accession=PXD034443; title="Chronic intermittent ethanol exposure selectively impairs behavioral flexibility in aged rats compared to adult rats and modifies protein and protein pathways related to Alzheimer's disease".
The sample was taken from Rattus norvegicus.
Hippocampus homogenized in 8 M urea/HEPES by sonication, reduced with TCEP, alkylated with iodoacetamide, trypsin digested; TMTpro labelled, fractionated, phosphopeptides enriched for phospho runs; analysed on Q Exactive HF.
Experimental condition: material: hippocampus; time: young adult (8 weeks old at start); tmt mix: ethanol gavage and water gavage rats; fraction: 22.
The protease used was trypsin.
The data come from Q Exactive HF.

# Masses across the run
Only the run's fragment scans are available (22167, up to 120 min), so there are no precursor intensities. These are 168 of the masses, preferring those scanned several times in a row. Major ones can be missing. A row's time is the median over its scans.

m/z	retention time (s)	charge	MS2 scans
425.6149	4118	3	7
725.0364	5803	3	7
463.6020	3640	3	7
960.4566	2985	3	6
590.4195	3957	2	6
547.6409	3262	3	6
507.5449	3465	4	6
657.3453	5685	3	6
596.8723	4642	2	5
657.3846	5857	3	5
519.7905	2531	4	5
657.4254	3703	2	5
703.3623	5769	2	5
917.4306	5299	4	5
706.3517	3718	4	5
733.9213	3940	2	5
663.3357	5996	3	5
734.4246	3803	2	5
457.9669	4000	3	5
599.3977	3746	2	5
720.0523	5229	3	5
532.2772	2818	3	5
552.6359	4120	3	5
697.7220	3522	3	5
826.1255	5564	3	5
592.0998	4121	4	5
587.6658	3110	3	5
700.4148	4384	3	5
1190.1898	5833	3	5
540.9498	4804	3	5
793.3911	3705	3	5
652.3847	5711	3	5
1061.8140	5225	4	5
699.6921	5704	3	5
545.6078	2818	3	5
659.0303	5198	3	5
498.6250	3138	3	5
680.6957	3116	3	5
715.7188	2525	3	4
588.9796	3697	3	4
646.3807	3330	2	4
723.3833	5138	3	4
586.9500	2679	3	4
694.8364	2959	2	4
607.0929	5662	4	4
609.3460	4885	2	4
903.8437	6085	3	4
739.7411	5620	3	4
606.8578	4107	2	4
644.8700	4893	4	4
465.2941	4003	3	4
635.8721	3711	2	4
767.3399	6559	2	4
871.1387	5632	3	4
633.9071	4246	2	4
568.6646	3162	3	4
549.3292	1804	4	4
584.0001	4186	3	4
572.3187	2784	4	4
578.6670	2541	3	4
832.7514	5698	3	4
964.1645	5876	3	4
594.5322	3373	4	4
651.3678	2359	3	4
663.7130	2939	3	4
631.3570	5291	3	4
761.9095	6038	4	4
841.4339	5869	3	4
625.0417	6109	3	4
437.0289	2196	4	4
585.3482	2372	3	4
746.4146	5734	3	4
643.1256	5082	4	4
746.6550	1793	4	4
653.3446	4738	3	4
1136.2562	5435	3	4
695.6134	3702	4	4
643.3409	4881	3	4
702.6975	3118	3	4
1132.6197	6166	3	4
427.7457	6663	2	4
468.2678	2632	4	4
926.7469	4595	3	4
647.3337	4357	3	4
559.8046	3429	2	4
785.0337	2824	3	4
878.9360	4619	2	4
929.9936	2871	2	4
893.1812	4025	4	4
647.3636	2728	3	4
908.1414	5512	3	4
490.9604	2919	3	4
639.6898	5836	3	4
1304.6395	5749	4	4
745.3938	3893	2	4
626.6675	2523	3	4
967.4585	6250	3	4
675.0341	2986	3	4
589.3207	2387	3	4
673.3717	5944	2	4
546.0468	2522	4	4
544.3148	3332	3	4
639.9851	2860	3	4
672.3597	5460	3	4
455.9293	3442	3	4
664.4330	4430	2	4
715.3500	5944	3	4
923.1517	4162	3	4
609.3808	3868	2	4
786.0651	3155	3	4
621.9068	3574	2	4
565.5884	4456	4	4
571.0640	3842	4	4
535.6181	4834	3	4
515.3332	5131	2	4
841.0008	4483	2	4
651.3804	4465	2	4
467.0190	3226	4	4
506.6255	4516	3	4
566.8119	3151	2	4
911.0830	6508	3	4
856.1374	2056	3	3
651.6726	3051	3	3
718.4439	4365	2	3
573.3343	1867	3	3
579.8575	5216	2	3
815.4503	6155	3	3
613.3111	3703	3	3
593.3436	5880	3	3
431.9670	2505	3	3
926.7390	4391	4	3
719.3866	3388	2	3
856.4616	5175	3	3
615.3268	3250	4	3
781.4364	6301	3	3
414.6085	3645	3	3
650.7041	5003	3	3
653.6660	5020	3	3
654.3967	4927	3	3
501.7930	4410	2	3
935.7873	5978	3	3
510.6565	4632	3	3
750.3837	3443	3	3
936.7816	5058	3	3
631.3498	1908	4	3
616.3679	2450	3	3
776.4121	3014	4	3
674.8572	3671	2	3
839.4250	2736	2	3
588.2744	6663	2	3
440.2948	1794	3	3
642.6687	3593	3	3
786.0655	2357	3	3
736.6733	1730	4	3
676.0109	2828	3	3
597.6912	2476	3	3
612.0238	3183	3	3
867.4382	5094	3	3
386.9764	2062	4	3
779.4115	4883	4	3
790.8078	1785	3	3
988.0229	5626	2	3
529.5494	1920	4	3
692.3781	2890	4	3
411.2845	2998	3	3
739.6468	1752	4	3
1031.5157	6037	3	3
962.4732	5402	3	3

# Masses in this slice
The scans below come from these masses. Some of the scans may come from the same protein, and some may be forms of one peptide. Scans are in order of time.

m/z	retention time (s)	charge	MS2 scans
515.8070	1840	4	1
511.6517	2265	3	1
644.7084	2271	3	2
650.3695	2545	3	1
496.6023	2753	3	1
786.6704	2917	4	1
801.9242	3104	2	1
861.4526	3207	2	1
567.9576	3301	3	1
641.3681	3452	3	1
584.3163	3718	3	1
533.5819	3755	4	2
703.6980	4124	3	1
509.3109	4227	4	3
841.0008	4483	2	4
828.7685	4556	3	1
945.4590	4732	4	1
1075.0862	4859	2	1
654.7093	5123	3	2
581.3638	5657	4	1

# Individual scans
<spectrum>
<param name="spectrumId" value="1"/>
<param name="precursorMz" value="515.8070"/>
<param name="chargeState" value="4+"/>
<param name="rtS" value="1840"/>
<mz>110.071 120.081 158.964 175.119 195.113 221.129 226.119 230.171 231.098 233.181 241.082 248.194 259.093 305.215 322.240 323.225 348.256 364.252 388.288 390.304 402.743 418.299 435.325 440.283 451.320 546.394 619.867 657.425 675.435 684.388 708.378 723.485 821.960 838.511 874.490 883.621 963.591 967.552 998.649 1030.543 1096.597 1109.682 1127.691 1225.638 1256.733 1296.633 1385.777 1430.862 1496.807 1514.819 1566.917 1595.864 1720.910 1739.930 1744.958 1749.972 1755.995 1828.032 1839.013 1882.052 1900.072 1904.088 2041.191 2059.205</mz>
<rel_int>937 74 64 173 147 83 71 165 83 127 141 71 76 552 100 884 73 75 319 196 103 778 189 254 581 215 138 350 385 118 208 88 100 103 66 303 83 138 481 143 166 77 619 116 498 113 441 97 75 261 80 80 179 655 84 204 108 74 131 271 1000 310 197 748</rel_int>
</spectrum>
Matched peaks:
451.320 → y(1)
883.621 → y(2)
998.649 → y(3)
1127.691 → y(4)
1256.733 → y(5)
1385.777 → y(6)
1514.819 → y(7)
546.394 → b(2)
675.435 → b(3)
402.743 → b(4)(2+)
1109.682 → y(4)-18
619.867 → y(5)-18(2+)
684.388 → y(6)-18(2+)
1496.807 → y(7)-18
657.425 → b(3)-18
305.215 → intact tag
Candidate sequences:
#1 LK[+304.2071]EEEEDK[+304.2071]K[+304.2071] (secure, 99%)
Protein: Calreticulin (Calr, P18418)

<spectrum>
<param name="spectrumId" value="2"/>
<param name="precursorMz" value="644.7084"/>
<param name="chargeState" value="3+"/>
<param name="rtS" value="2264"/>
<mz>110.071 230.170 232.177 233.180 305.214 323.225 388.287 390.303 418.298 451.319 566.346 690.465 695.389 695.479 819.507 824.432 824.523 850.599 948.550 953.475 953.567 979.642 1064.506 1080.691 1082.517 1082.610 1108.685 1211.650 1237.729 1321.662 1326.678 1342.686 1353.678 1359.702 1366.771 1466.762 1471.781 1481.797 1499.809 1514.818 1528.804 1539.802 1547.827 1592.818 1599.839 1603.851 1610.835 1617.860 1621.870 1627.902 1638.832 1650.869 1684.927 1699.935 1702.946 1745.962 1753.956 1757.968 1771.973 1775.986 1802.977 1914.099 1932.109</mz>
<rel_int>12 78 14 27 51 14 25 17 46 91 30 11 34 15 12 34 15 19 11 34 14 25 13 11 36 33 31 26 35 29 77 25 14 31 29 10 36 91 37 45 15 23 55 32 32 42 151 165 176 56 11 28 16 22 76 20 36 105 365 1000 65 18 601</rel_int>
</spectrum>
Matched peaks:
451.319 → y(1)
566.346 → y(2)
695.389 → y(3)
824.432 → y(4)
953.475 → y(5)
1082.517 → y(6)
1514.818 → y(7)
418.298 → b(1)
850.599 → b(2)
979.642 → b(3)
1108.685 → b(4)
1237.729 → b(5)
1366.771 → b(6)
1481.797 → b(7)
1064.506 → y(6)-18
390.303 → a(1)
1080.691 → a(4)
1932.109 → prec
305.214 → intact tag
Candidate sequences:
#1 [+304.2071]-LK[+304.2071]EEEEDK[+304.2071] (probable, 90%)
Protein: Calreticulin (Calr, P18418)

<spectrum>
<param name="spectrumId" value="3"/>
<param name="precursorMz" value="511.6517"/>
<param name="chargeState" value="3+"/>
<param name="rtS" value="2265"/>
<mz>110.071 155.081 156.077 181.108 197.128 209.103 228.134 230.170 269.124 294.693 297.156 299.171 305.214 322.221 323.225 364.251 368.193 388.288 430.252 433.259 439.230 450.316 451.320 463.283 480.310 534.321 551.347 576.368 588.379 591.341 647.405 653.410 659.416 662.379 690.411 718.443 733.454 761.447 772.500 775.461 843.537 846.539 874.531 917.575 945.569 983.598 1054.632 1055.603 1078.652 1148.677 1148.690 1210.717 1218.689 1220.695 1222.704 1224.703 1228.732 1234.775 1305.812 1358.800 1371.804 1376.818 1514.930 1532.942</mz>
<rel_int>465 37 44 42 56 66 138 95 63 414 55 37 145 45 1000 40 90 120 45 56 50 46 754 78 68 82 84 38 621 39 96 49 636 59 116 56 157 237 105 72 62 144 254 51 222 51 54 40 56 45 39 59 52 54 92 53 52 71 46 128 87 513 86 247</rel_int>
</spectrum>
Matched peaks:
451.320 → y(1)
588.379 → y(2)
294.693 → y(2)(2+)
659.416 → y(3)
772.500 → y(4)
843.537 → y(5)
690.411 → b(5)
761.447 → b(6)
874.531 → b(7)
945.569 → b(8)
983.598 → y(7)-18
733.454 → a(6)
846.539 → a(7)
917.575 → a(8)
1532.942 → prec
181.108 → int AH-28
209.103 → int AH
228.134 → int GVA
110.071 → imm. H
305.214 → intact tag
Candidate sequences:
#1 [+304.2071]-AGVASALAHK[+304.2071] (secure, 99%)
Protein: Hemoglobin subunit beta-1 (Hbb, P02091) (or a close relative)

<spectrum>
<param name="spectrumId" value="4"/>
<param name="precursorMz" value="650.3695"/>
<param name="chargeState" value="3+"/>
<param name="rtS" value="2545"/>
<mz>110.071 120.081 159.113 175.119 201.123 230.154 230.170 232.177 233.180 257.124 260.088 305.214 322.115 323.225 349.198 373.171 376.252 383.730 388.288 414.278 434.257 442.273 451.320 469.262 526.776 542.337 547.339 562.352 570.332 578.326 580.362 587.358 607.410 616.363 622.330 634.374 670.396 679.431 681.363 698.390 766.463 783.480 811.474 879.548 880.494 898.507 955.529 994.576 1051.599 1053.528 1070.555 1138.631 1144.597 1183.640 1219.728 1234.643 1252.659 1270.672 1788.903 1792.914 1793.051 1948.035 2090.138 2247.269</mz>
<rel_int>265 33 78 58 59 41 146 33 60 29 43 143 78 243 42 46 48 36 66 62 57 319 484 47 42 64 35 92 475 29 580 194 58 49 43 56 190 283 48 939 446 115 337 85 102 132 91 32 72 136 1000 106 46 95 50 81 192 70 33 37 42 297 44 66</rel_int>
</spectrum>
Matched peaks:
451.320 → y(1)
580.362 → y(2)
679.431 → y(3)
766.463 → y(4)
879.548 → y(5)
994.576 → y(6)
1051.599 → y(7)
1138.631 → y(8)
442.273 → b(1)
570.332 → b(2)
698.390 → b(3)
811.474 → b(4)
898.507 → b(5)
955.529 → b(6)
1070.555 → b(7)
1183.640 → b(8)
1270.672 → b(9)
562.352 → y(2)-18
681.363 → b(3)-17
880.494 → b(5)-18
469.262 → b(6)-18(2+)
1053.528 → b(7)-17
526.776 → b(7)-18(2+)
1252.659 → b(9)-18
414.278 → a(1)
542.337 → a(2)
670.396 → a(3)
783.480 → a(4)
201.123 → int LS
257.124 → int QQ
260.088 → int SGD
373.171 → int LSGD
110.071 → imm. H
305.214 → intact tag
Candidate sequences:
#1 [+304.2071]-HQQLSGDLSVEK[+304.2071] (secure, 99%)
Protein: Microtubule-associated serine/threonine-protein kinase 1 (Mast1, Q810W7)

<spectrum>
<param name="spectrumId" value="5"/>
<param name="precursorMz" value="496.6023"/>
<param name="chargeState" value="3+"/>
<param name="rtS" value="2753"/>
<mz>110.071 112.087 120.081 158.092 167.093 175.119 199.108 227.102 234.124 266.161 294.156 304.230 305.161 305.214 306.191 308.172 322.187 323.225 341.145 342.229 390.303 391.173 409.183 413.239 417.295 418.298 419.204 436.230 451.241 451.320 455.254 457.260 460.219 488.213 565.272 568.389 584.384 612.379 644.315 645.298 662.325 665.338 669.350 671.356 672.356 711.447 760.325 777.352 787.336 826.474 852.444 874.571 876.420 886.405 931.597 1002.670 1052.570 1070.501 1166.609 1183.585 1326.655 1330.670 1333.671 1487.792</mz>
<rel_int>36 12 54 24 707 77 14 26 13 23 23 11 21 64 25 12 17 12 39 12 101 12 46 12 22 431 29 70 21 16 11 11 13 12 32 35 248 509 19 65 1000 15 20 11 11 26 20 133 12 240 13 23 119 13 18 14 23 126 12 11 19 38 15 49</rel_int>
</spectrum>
Matched peaks:
175.119 → y(1)
322.187 → y(2)
436.230 → y(3)
565.272 → y(4)
662.325 → y(5)
777.352 → y(6)
876.420 → y(7)
1070.501 → y(8)
418.298 → b(1)
612.379 → b(2)
711.447 → b(3)
826.474 → b(4)
1052.570 → b(6)
1166.609 → b(7)
158.092 → y(1)-17
305.161 → y(2)-17
419.204 → y(3)-17
644.315 → y(5)-18
645.298 → y(5)-17
760.325 → y(6)-17
390.303 → a(1)
584.384 → a(2)
1487.792 → prec
199.108 → int PE-28
227.102 → int PE
266.161 → int H[+57.0215]V-28
294.156 → int H[+57.0215]V
341.145 → int PEN
409.183 → int H[+57.0215]VD
488.213 → int PENF
110.071 → imm. H
112.087 → imm. R-17
120.081 → imm. F
305.214 → intact tag
Candidate sequences:
#1 [+304.2071]-LH[+57.0215]VDPENFR (probable, 90%)
Protein: Hemoglobin subunit beta-1 (Hbb, P02091) (or a close relative)

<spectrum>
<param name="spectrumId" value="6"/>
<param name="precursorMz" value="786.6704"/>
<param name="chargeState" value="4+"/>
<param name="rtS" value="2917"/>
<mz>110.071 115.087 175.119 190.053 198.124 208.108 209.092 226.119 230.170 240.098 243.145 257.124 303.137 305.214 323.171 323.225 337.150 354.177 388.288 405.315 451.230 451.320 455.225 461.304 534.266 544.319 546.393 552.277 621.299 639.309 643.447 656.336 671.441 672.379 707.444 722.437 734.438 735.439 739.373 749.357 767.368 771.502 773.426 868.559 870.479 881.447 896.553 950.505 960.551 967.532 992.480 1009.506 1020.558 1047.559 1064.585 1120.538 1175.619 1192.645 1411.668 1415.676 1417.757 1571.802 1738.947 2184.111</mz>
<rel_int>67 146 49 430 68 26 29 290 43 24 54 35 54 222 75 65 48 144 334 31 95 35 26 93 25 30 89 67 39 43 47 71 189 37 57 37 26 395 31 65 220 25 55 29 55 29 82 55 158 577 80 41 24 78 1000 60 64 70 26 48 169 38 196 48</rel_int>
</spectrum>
Matched peaks:
175.119 → y(1)
544.319 → y(5)
672.379 → y(6)
773.426 → y(7)
870.479 → y(8)
967.532 → y(9)
1064.585 → y(10)
1192.645 → y(11)
1417.757 → y(13)
2184.111 → y(20)
190.053 → b(1)
303.137 → b(2)
735.439 → b(3)
960.551 → b(5)
950.505 → y(9)-17
1047.559 → y(10)-17
1175.619 → y(11)-17
671.441 → b(3)-64
896.553 → b(5)-64
707.444 → a(3)
198.124 → int PQ-28
226.119 → int PQ
257.124 → int QQ
323.171 → int PQP
354.177 → int PQQ
451.230 → int QPPQ
455.225 → int PQQT
546.393 → int LK[+304.2071]
552.277 → int PPQQT
639.309 → int PPQQTS
643.447 → int LK[+304.2071]P
771.502 → int LK[+304.2071]PQ
305.214 → intact tag
Candidate sequences:
#1 [+42.0106]-M[+15.9949]LK[+304.2071]PQPPQQTSQPQQPPPTQQAVAR (secure, 99%)
Protein: Ataxin 2-like (Atxn2l, A0A0G2JYE0)

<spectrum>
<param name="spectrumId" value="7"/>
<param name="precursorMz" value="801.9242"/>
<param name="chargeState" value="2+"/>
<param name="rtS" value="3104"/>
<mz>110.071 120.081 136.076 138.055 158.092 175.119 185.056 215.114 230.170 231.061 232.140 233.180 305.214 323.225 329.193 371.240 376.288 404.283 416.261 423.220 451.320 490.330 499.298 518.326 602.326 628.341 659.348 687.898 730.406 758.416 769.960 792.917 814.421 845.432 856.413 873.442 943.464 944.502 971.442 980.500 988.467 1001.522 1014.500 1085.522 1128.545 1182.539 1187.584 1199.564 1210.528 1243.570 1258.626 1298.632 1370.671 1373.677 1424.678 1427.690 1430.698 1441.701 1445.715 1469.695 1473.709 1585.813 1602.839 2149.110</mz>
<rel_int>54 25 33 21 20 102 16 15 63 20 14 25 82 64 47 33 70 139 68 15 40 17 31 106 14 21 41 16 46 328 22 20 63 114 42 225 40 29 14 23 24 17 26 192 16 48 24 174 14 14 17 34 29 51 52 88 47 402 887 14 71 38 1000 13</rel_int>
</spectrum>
Matched peaks:
175.119 → y(1)
232.140 → y(2)
416.261 → y(4)
602.326 → y(6)
659.348 → y(7)
758.416 → y(8)
873.442 → y(9)
988.467 → y(10)
1085.522 → y(11)
1199.564 → y(12)
404.283 → b(1)
518.326 → b(2)
730.406 → b(4)
845.432 → b(5)
944.502 → b(6)
1001.522 → b(7)
1187.584 → b(9)
1258.626 → b(10)
158.092 → y(1)-17
215.114 → y(2)-17
856.413 → y(9)-17
971.442 → y(10)-17
1182.539 → y(12)-17
376.288 → a(1)
490.330 → a(2)
792.917 → prec-18(2+)
1602.839 → prec
305.214 → intact tag
Candidate sequences:
#1 [+304.2071]-VNPDDVGGEALGR (secure, 99%)
Protein: Hemoglobin subunit beta-1 (Hbb, P02091) (or a close relative)

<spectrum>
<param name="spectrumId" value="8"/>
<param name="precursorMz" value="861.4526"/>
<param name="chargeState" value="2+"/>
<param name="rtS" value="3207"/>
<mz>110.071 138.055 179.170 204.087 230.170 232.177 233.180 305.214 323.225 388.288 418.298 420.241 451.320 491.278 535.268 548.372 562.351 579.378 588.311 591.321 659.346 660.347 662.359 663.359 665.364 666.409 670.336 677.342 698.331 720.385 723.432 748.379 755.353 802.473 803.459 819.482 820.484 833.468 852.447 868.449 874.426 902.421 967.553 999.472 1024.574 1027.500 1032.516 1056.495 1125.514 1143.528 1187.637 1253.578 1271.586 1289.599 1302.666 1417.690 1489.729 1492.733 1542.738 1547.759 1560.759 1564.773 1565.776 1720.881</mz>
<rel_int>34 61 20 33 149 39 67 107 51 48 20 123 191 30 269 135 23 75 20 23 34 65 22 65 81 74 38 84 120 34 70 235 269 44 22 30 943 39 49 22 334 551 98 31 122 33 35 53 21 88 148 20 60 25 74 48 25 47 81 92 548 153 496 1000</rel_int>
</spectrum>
Matched peaks:
451.320 → y(1)
579.378 → y(2)
666.409 → y(3)
723.432 → y(4)
820.484 → y(5)
967.553 → y(6)
1024.574 → y(7)
1187.637 → y(8)
1302.666 → y(9)
420.241 → b(1)
535.268 → b(2)
698.331 → b(3)
755.353 → b(4)
902.421 → b(5)
999.472 → b(6)
1056.495 → b(7)
1143.528 → b(8)
1271.586 → b(9)
562.351 → y(2)-17
802.473 → y(5)-18
803.459 → y(5)-17
1125.514 → b(8)-18
1253.578 → b(9)-18
670.336 → a(3)
874.426 → a(5)
852.447 → prec-18(2+)
305.214 → intact tag
Candidate sequences:
#1 [+304.2071]-DDYGFPGSQK[+304.2071] (secure, 99%)
Protein: Serine/threonine-protein kinase WNK1 (Wnk1, Q9JIH7)

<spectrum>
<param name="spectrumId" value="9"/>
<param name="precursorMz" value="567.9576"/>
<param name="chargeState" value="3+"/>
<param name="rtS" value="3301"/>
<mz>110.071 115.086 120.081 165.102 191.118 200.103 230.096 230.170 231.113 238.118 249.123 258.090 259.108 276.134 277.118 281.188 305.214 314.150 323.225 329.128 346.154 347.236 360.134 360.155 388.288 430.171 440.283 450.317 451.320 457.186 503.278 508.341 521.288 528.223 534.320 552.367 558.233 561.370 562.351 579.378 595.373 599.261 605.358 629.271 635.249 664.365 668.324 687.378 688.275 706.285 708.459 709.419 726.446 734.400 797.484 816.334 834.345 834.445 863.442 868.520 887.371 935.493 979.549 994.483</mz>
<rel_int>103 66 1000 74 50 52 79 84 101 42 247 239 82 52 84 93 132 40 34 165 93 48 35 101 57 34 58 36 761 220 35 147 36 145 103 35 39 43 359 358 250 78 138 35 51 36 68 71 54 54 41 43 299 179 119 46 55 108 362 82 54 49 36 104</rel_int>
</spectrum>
Matched peaks:
451.320 → y(1)
579.378 → y(2)
726.446 → y(3)
797.484 → y(4)
868.520 → y(5)
277.118 → b(2)
635.249 → b(5)
706.285 → b(6)
834.345 → b(7)
561.370 → y(2)-18
562.351 → y(2)-17
709.419 → y(3)-17
979.549 → y(6)-17
259.108 → b(2)-18
360.155 → b(3)-18
688.275 → b(6)-18
816.334 → b(7)-18
887.371 → b(8)-18
249.123 → a(2)
200.103 → int AQ
230.096 → int PC[+57.0215]-28
258.090 → int PC[+57.0215]
276.134 → int FQ
329.128 → int PC[+57.0215]A
360.134 → int C[+57.0215]AQ
457.186 → int PC[+57.0215]AQ
528.223 → int PC[+57.0215]AQA
599.261 → int PC[+57.0215]AQAA
120.081 → imm. F
305.214 → intact tag
Candidate sequences:
#1 EFTPC[+57.0215]AQAAFQK[+304.2071] (secure, 99%)
Protein: Hemoglobin subunit beta-1 (Hbb, P02091) (or a close relative)

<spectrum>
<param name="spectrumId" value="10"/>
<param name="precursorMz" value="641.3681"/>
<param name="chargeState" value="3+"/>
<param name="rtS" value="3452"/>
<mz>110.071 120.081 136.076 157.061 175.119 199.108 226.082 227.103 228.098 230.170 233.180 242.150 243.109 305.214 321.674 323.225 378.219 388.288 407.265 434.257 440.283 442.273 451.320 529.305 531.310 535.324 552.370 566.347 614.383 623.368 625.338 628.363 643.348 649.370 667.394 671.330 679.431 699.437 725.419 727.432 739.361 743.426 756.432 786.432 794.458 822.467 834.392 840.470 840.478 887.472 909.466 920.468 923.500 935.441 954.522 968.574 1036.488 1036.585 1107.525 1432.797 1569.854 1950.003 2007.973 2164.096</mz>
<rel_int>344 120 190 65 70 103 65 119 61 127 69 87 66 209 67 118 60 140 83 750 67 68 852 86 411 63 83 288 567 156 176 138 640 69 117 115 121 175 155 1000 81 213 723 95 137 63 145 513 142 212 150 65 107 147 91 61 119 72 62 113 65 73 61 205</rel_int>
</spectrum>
Matched peaks:
451.320 → y(1)
614.383 → y(2)
743.426 → y(3)
840.478 → y(4)
954.522 → y(5)
434.257 → b(1)
531.310 → b(2)
628.363 → b(3)
727.432 → b(4)
968.574 → b(6)
725.419 → y(3)-18
822.467 → y(4)-18
699.437 → a(4)
407.265 → int PPVI
535.324 → int PPVIQ
649.370 → int PPVIQN
136.076 → imm. Y
305.214 → intact tag
Candidate sequences:
#1 [+304.2071]-EPPVIQNPEYK[+304.2071] (secure, 99%)
Protein: Calreticulin (Calr, P18418)

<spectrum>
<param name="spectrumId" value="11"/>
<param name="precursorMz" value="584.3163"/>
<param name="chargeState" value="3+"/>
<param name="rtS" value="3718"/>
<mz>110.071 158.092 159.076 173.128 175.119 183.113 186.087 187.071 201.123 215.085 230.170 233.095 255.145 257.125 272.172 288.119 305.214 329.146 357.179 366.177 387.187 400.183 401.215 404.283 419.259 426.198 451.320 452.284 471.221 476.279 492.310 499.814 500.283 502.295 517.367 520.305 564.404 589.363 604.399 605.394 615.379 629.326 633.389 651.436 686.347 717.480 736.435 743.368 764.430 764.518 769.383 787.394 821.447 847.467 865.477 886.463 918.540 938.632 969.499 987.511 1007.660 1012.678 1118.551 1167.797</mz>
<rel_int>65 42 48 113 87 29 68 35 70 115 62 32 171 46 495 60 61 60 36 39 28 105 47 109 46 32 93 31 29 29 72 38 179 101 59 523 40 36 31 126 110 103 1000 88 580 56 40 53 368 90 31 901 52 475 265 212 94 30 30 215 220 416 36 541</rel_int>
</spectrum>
Matched peaks:
175.119 → y(1)
272.172 → y(2)
401.215 → y(3)
500.283 → y(4)
629.326 → y(5)
686.347 → y(6)
787.394 → y(7)
886.463 → y(8)
987.511 → y(9)
1118.551 → y(10)
419.259 → b(2)
520.305 → b(3)
633.389 → b(4)
764.430 → b(5)
865.477 → b(6)
158.092 → y(1)-17
255.145 → y(2)-17
769.383 → y(7)-18
969.499 → y(9)-18
502.295 → b(3)-18
615.379 → b(4)-18
847.467 → b(6)-18
492.310 → a(3)
605.394 → a(4)
736.435 → a(5)
159.076 → int GT
173.128 → int TV-28
183.113 → int TV-18
187.071 → int GE
201.123 → int TV
215.085 → int MT-18
233.095 → int MT
288.119 → int TGE
387.187 → int VTGE
305.214 → intact tag
Candidate sequences:
#1 [+304.2071]-GGTLMTVTGEVEPR (secure, 99%)
Protein: Cleavage stimulation factor subunit 2 (Cstf2, A0A8J8XR33)

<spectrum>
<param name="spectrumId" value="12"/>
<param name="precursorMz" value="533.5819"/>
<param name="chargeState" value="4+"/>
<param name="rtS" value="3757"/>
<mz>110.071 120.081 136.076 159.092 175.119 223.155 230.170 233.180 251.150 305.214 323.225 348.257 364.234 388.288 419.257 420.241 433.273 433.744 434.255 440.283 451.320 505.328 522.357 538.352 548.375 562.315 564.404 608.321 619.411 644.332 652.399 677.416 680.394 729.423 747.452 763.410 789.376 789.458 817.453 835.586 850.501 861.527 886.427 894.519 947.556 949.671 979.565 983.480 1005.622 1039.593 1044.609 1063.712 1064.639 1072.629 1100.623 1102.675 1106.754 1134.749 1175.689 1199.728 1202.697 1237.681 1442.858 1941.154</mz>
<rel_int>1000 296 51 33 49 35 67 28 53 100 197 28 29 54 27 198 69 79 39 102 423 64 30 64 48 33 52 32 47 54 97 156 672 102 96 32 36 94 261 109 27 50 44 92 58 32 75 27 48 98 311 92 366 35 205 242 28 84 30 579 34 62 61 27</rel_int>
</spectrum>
Matched peaks:
451.320 → y(1)
564.404 → y(2)
850.501 → y(5)
949.671 → b(3)
1063.712 → b(4)
1134.749 → b(5)
1106.754 → a(5)
120.081 → imm. F
305.214 → intact tag
Candidate sequences:
#1 [+304.2071]-K[+304.2071]VINAFNDGLK[+304.2071] (probable, 90%)
Protein: Hemoglobin subunit beta-1 (Hbb, P02091) (or a close relative)

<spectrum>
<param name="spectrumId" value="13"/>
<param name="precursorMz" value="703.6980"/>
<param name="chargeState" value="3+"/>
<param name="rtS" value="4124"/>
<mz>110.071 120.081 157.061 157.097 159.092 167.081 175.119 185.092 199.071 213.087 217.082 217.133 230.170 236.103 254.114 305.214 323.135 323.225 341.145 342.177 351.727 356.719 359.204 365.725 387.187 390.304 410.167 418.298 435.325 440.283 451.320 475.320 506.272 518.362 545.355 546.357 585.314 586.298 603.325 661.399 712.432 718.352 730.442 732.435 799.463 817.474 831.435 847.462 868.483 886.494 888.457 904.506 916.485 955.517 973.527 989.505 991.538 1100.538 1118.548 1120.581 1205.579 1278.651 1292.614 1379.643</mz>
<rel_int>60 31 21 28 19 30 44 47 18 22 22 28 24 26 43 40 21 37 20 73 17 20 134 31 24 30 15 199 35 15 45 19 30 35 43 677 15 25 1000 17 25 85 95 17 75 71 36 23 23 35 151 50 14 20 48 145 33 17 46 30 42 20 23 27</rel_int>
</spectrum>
Matched peaks:
175.119 → y(1)
359.204 → y(3)
506.272 → y(4)
603.325 → y(5)
718.352 → y(6)
831.435 → y(7)
888.457 → y(8)
989.505 → y(9)
1118.548 → y(10)
1205.579 → y(11)
1292.614 → y(12)
1379.643 → y(13)
418.298 → b(1)
546.357 → b(2)
730.442 → b(4)
817.474 → b(5)
904.506 → b(6)
991.538 → b(7)
1120.581 → b(8)
1278.651 → b(10)
342.177 → y(3)-17
585.314 → y(5)-18
586.298 → y(5)-17
1100.538 → y(10)-18
712.432 → b(4)-18
799.463 → b(5)-18
886.494 → b(6)-18
973.527 → b(7)-18
390.304 → a(1)
518.362 → a(2)
157.097 → int PS-28
167.081 → int PS-18
185.092 → int PS
199.071 → int SE-18
213.087 → int DP
217.082 → int SE
387.187 → int TGLD
120.081 → imm. F
305.214 → intact tag
Candidate sequences:
#1 [+304.2071]-LQPSSSSETGLDPFPSR (secure, 99%)
Protein: Ataxin 2-like (Atxn2l, A0A0G2JYE0)

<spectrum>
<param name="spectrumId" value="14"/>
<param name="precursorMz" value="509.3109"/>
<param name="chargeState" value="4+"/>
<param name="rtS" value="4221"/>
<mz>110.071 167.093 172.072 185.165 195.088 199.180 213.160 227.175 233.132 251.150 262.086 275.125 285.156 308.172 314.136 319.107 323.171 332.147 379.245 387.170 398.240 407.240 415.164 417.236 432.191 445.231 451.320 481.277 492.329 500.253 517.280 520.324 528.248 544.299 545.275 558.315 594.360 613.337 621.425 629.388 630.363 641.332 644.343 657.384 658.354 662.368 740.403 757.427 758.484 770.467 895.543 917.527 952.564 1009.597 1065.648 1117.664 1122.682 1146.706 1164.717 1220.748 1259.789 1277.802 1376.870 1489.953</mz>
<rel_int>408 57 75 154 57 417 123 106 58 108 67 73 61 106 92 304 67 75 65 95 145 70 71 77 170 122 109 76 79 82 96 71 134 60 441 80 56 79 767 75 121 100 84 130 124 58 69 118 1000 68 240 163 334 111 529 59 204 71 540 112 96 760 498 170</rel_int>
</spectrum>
Matched peaks:
451.320 → y(1)
621.425 → y(3)
758.484 → y(4)
895.543 → y(5)
952.564 → y(6)
1065.648 → y(7)
1164.717 → y(8)
1277.802 → y(9)
1376.870 → y(10)
1489.953 → y(11)
227.175 → b(2)
398.240 → b(4)
545.275 → b(5)
658.354 → b(6)
757.427 → b(7)
481.277 → b(5)-64
528.248 → b(5)-17
594.360 → b(6)-64
641.332 → b(6)-17
740.403 → b(7)-17
630.363 → b(12)-17(2+)
199.180 → a(2)
517.280 → a(5)
167.093 → int GH-28
172.072 → int GN
185.165 → int IV-28
195.088 → int GH
213.160 → int IV
251.150 → int HL
262.086 → int NM[+15.9949]
275.125 → int HH
285.156 → int LGN
308.172 → int LGH
319.107 → int GNM[+15.9949]
332.147 → int GHH
407.240 → int VLGH
432.191 → int LGNM[+15.9949]
445.231 → int LGHH
110.071 → imm. H
Candidate sequences:
#1 LLGNM[+15.9949]IVIVLGHHLGK[+304.2071] (secure, 99%)
Protein: Hemoglobin subunit beta-1 (Hbb, P02091) (or a close relative)

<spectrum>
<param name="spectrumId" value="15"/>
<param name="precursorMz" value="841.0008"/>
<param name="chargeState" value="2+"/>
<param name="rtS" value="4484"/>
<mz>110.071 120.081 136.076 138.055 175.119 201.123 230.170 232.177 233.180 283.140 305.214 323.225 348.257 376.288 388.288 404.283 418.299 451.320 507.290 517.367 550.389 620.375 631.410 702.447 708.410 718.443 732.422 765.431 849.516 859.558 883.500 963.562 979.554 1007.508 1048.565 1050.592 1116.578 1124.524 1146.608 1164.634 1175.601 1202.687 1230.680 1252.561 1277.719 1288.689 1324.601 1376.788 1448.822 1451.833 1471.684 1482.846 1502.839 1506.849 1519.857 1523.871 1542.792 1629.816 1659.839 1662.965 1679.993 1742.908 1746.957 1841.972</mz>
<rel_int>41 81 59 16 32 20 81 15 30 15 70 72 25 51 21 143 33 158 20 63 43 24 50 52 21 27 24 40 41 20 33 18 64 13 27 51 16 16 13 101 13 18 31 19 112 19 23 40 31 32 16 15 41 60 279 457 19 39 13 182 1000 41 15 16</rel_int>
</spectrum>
Matched peaks:
451.320 → y(1)
718.443 → y(4)
979.554 → y(6)
1050.592 → y(7)
1164.634 → y(8)
1277.719 → y(9)
404.283 → b(1)
517.367 → b(2)
631.410 → b(3)
702.447 → b(4)
849.516 → b(5)
963.562 → b(6)
1230.680 → b(9)
376.288 → a(1)
1202.687 → a(9)
120.081 → imm. F
305.214 → intact tag
Candidate sequences:
#1 [+304.2071]-VINAFND[-18.0106]GLK[+304.2071] (probable, 85%)
Protein: Hemoglobin subunit beta-1 (Hbb, P02091) (or a close relative)

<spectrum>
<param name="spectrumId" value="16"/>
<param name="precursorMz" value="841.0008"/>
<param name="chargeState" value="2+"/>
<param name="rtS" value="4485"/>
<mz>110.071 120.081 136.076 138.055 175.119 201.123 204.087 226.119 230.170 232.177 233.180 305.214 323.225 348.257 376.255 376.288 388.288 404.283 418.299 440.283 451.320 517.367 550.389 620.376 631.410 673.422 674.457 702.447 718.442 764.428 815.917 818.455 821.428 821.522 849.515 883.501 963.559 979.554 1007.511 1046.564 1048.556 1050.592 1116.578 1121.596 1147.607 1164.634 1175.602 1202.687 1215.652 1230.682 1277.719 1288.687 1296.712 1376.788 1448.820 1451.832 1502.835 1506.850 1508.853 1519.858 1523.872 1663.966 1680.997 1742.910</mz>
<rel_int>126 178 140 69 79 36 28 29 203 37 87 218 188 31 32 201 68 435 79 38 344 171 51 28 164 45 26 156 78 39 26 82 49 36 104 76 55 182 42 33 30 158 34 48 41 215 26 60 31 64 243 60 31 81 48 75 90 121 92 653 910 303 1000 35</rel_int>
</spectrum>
The same precursor as scan 15 and at about the same time. Recurring here: scan 15's b(6), b(9), y(1), y(4), y(6), y(7), y(8) and y(9).
Matched peaks:
451.320 → y(1)
718.442 → y(4)
979.554 → y(6)
1050.592 → y(7)
1164.634 → y(8)
1277.719 → y(9)
404.283 → b(1)
517.367 → b(2)
631.410 → b(3)
702.447 → b(4)
849.515 → b(5)
963.559 → b(6)
1230.682 → b(9)
1147.607 → y(8)-17
376.288 → a(1)
821.522 → a(5)
1202.687 → a(9)
1680.997 → prec
120.081 → imm. F
305.214 → intact tag
Candidate sequences:
#1 [+304.2071]-VINAFND[-18.0106]GLK[+304.2071] (probable, 85%)
Protein: Hemoglobin subunit beta-1 (Hbb, P02091) (or a close relative)

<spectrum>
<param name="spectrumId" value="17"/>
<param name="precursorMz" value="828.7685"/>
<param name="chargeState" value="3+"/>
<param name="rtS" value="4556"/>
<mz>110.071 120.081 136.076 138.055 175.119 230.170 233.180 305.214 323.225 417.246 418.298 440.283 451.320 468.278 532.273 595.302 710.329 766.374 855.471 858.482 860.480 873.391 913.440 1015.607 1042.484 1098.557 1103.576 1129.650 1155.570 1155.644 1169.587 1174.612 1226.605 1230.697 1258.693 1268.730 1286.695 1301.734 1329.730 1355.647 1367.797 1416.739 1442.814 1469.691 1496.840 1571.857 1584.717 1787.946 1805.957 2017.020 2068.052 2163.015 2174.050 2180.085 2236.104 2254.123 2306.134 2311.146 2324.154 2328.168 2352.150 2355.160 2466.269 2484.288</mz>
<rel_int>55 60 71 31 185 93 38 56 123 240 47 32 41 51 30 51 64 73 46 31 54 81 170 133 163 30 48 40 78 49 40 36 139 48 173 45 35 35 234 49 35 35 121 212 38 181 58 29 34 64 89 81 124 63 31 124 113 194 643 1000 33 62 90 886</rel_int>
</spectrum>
Matched peaks:
175.119 → y(1)
417.246 → y(3)
532.273 → y(4)
766.374 → y(6)
913.440 → y(7)
1042.484 → y(8)
1155.570 → y(9)
1226.605 → y(10)
1355.647 → y(11)
1469.691 → y(12)
1584.717 → y(13)
2017.020 → y(14)
468.278 → b(1)
1015.607 → b(3)
1129.650 → b(4)
1258.693 → b(5)
1329.730 → b(6)
1442.814 → b(7)
1571.857 → b(8)
1805.957 → b(10)
2068.052 → b(12)
1787.946 → b(10)-18
440.283 → a(1)
1230.697 → a(5)
1301.734 → a(6)
2484.288 → prec
120.081 → imm. F
136.076 → imm. Y
305.214 → intact tag
Candidate sequences:
#1 [+304.2071]-YK[+304.2071]DNEAIEFSFDLER (secure, 99%)
Protein: Serine/threonine-protein kinase WNK1 (Wnk1, Q9JIH7)

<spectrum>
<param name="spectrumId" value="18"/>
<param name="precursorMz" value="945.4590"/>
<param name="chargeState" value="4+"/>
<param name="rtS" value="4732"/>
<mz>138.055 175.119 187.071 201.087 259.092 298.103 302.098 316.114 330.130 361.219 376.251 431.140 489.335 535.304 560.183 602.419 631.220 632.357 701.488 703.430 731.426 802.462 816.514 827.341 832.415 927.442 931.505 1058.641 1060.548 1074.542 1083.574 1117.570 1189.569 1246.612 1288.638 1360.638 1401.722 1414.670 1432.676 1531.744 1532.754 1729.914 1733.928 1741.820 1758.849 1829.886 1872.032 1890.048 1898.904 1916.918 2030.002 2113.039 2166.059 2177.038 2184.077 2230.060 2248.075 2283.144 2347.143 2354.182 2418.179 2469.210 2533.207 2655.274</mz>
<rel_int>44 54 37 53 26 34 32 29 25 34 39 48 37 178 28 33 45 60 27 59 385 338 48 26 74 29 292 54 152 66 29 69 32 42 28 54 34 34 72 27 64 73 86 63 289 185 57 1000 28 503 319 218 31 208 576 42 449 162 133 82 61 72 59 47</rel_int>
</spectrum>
Matched peaks:
175.119 → y(1)
1532.754 → y(12)
1758.849 → y(14)
1829.886 → y(15)
1916.918 → y(16)
2030.002 → y(17)
2177.038 → y(18)
2248.075 → y(19)
2347.143 → y(20)
2418.179 → y(21)
2533.207 → y(22)
535.304 → b(2)
632.357 → b(3)
731.426 → b(4)
802.462 → b(5)
931.505 → b(6)
1060.548 → b(7)
1117.570 → b(8)
1246.612 → b(9)
1432.676 → b(11)
1531.744 → b(12)
1741.820 → y(14)-17
1898.904 → y(16)-18
2113.039 → y(18)-64
2184.077 → y(19)-64
2230.060 → y(19)-18
2283.144 → y(20)-64
2354.182 → y(21)-64
2469.210 → y(22)-64
2655.274 → y(24)-64
1414.670 → b(11)-18
703.430 → a(4)
187.071 → int EG
201.087 → int AE
259.092 → int EE
298.103 → int EEG-18
302.098 → int GED
316.114 → int EEG
330.130 → int AEE
431.140 → int EGED
Candidate sequences:
#1 [+304.2071]-TEPVAEEGEDAVAM[+15.9949]LSAPETLTEEEQEELRR (secure, 99%)
Protein: Tumor protein D52 (Tpd52, A0ABK0LBP7)

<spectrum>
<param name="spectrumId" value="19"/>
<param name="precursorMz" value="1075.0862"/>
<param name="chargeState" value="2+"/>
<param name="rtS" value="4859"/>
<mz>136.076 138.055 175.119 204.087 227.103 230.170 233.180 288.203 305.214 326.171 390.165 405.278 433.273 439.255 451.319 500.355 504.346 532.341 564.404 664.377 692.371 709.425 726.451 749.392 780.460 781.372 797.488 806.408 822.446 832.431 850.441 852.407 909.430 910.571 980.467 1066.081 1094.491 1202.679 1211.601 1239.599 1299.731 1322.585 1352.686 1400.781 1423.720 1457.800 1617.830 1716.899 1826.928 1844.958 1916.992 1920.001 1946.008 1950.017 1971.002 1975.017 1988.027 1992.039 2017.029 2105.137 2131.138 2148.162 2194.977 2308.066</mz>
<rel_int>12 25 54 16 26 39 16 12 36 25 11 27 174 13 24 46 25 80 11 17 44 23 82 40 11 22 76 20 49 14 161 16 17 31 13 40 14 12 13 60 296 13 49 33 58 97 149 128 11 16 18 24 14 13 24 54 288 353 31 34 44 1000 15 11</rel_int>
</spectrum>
Matched peaks:
175.119 → y(1)
288.203 → y(2)
500.355 → y(4)
726.451 → y(6)
797.488 → y(7)
910.571 → y(8)
1202.679 → y(10)
1299.731 → y(11)
1400.781 → y(12)
1457.800 → y(13)
1617.830 → y(14)
1716.899 → y(15)
433.273 → b(1)
532.341 → b(2)
692.371 → b(3)
749.392 → b(4)
850.441 → b(5)
1239.599 → b(8)
1352.686 → b(9)
1423.720 → b(10)
709.425 → y(6)-17
780.460 → y(7)-17
832.431 → b(5)-18
405.278 → a(1)
504.346 → a(2)
664.377 → a(3)
822.446 → a(5)
1211.601 → a(8)
1066.081 → prec-18(2+)
227.103 → int PE
326.171 → int PEV
390.165 → int PEY
439.255 → int PEVI
136.076 → imm. Y
305.214 → intact tag
Candidate sequences:
#1 [+304.2071]-QVC[+57.0215]GTPEYIAPEVILR (secure, 99%)
Protein: Microtubule-associated serine/threonine-protein kinase 1 (Mast1, Q810W7)

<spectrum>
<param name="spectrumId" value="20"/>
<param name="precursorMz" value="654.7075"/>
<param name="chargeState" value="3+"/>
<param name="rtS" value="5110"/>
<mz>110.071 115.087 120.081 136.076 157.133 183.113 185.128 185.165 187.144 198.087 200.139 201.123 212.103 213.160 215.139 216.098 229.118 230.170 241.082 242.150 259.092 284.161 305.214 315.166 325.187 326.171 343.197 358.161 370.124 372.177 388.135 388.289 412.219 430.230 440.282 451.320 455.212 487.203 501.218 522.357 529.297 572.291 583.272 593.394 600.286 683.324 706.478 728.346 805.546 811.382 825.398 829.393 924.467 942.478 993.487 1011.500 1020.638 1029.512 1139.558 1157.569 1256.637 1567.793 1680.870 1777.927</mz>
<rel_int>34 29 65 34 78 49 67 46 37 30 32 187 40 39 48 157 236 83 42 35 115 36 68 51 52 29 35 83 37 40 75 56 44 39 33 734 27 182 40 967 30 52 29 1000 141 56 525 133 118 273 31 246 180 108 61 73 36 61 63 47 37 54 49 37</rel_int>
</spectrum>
Matched peaks:
451.320 → y(1)
522.357 → y(2)
593.394 → y(3)
706.478 → y(4)
805.546 → y(5)
1020.638 → y(7)
229.118 → b(2)
358.161 → b(3)
487.203 → b(4)
600.286 → b(5)
728.346 → b(6)
829.393 → b(7)
942.478 → b(8)
1029.512 → b(9)
1157.569 → b(10)
1256.637 → b(11)
811.382 → b(7)-18
924.467 → b(8)-18
1011.500 → b(9)-18
1139.558 → b(10)-18
201.123 → a(2)
572.291 → a(5)
157.133 → int LA-28
185.128 → int LA
185.165 → int VL-28
187.144 → int TL-28
198.087 → int SQ-18
213.160 → int VL
215.139 → int TL
216.098 → int SQ
241.082 → int EE-18
242.150 → int IQ
259.092 → int EE
315.166 → int SQV
325.187 → int IQT-18
343.197 → int IQT
370.124 → int EEE-18
372.177 → int EEI
388.135 → int EEE
430.230 → int QTLS
501.218 → int EEEI
305.214 → intact tag
Candidate sequences:
#1 VEEEIQTLSQVLAAK[+304.2071] (secure, 99%)
Protein: Tumor protein D52 (Tpd52, A0ABK0LBP7)

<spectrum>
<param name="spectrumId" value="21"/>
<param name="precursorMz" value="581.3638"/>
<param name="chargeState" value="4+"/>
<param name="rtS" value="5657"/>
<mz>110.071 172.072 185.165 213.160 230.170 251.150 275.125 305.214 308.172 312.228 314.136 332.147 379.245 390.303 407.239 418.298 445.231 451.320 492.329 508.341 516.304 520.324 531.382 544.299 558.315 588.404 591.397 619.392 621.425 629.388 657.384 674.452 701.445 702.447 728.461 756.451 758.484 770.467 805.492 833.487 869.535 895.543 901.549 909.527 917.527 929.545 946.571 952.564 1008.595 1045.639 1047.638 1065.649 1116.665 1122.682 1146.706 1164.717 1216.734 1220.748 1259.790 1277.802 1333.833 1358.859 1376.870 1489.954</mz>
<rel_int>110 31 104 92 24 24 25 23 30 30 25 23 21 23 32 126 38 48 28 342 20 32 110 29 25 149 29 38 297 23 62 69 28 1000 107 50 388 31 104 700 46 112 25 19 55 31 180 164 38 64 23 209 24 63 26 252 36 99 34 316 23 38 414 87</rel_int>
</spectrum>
Compared with scan 14, the neutral mass is about 288.21 Da heavier. Recurring here: scan 14's y(4), y(5), y(6), y(7), y(8), y(9), y(10) and y(11). Shifted by that mass: scan 14's b(5) to 833.487, b(6) to 946.571, b(7) to 1045.639.
Matched peaks:
451.320 → y(1)
508.341 → y(2)
621.425 → y(3)
758.484 → y(4)
895.543 → y(5)
952.564 → y(6)
1065.649 → y(7)
1164.717 → y(8)
1277.802 → y(9)
1376.870 → y(10)
1489.954 → y(11)
418.298 → b(1)
531.382 → b(2)
588.404 → b(3)
702.447 → b(4)
833.487 → b(5)
946.571 → b(6)
1045.639 → b(7)
929.545 → b(6)-17
390.303 → a(1)
674.452 → a(4)
805.492 → a(5)
172.072 → int GN
185.165 → int IV-28
213.160 → int IV
251.150 → int HL
275.125 → int HH
308.172 → int LGH
312.228 → int VIV
332.147 → int GHH
407.239 → int VLGH
445.231 → int LGHH
110.071 → imm. H
305.214 → intact tag
Candidate sequences:
#1 [+304.2071]-LLGNMIVIVLGHHLGK[+304.2071] (secure, 99%)
Protein: Hemoglobin subunit beta-1 (Hbb, P02091) (or a close relative)

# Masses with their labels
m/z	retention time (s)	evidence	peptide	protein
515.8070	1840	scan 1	LK[+304.2071]EEEEDK[+304.2071]K[+304.2071]	Calr
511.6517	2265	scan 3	[+304.2071]-AGVASALAHK[+304.2071]	Hbb (or a close relative)
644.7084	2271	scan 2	[+304.2071]-LK[+304.2071]EEEEDK[+304.2071]	Calr
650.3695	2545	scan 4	[+304.2071]-HQQLSGDLSVEK[+304.2071]	Mast1
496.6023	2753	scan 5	[+304.2071]-LH[+57.0215]VDPENFR	Hbb (or a close relative)
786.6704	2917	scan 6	[+42.0106]-M[+15.9949]LK[+304.2071]PQPPQQTSQPQQPPPTQQAVAR	Atxn2l
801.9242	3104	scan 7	[+304.2071]-VNPDDVGGEALGR	Hbb (or a close relative)
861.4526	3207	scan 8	[+304.2071]-DDYGFPGSQK[+304.2071]	Wnk1
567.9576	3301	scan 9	EFTPC[+57.0215]AQAAFQK[+304.2071]	Hbb (or a close relative)
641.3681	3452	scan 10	[+304.2071]-EPPVIQNPEYK[+304.2071]	Calr
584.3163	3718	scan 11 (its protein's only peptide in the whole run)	[+304.2071]-GGTLMTVTGEVEPR	Cstf2 (rests on one peptide)
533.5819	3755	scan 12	[+304.2071]-K[+304.2071]VINAFNDGLK[+304.2071]	Hbb (or a close relative)
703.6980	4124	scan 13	[+304.2071]-LQPSSSSETGLDPFPSR	Atxn2l
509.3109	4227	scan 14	LLGNM[+15.9949]IVIVLGHHLGK[+304.2071]	Hbb (or a close relative)
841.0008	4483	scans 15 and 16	[+304.2071]-VINAFND[-18.0106]GLK[+304.2071]	Hbb (or a close relative)
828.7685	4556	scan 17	[+304.2071]-YK[+304.2071]DNEAIEFSFDLER	Wnk1
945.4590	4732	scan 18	[+304.2071]-TEPVAEEGEDAVAM[+15.9949]LSAPETLTEEEQEELRR	Tpd52
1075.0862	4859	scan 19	[+304.2071]-QVC[+57.0215]GTPEYIAPEVILR	Mast1
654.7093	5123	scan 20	VEEEIQTLSQVLAAK[+304.2071]	Tpd52
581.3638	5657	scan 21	[+304.2071]-LLGNMIVIVLGHHLGK[+304.2071]	Hbb (or a close relative)

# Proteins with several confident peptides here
- Scans 1, 2 and 10: 3 peptides of Calreticulin (Calr, P18418). These scans cover residues 262-272 and 367-375 of its 416 residues.
- Scans 3, 5, 7, 9, 12, 14, 15, 16 and 21: 7 peptides of Hemoglobin subunit beta-1 (Hbb, P02091). These scans cover residues 19-31, 67-77, 97-133 and 136-145 of its 147 residues. 6 of the peptides could also come from a close relative.
- Scans 4 and 19: 2 peptides of Microtubule-associated serine/threonine-protein kinase 1 (Mast1, Q810W7). These scans cover residues 548-563 and 891-902 of its 1570 residues.
- Scans 6 and 13: 2 peptides of Ataxin 2-like (Atxn2l, A0A0G2JYE0). These scans cover residues 1-25 and 551-567 of its 1096 residues.
- Scans 8 and 17: 2 peptides of Serine/threonine-protein kinase WNK1 (Wnk1, Q9JIH7). These scans cover residues 516-530 and 959-968 of its 2126 residues.
- Scans 18 and 20: 2 peptides of Tumor protein D52 (Tpd52, A0ABK0LBP7). These scans cover residues 149-179 and 184-198 of its 346 residues.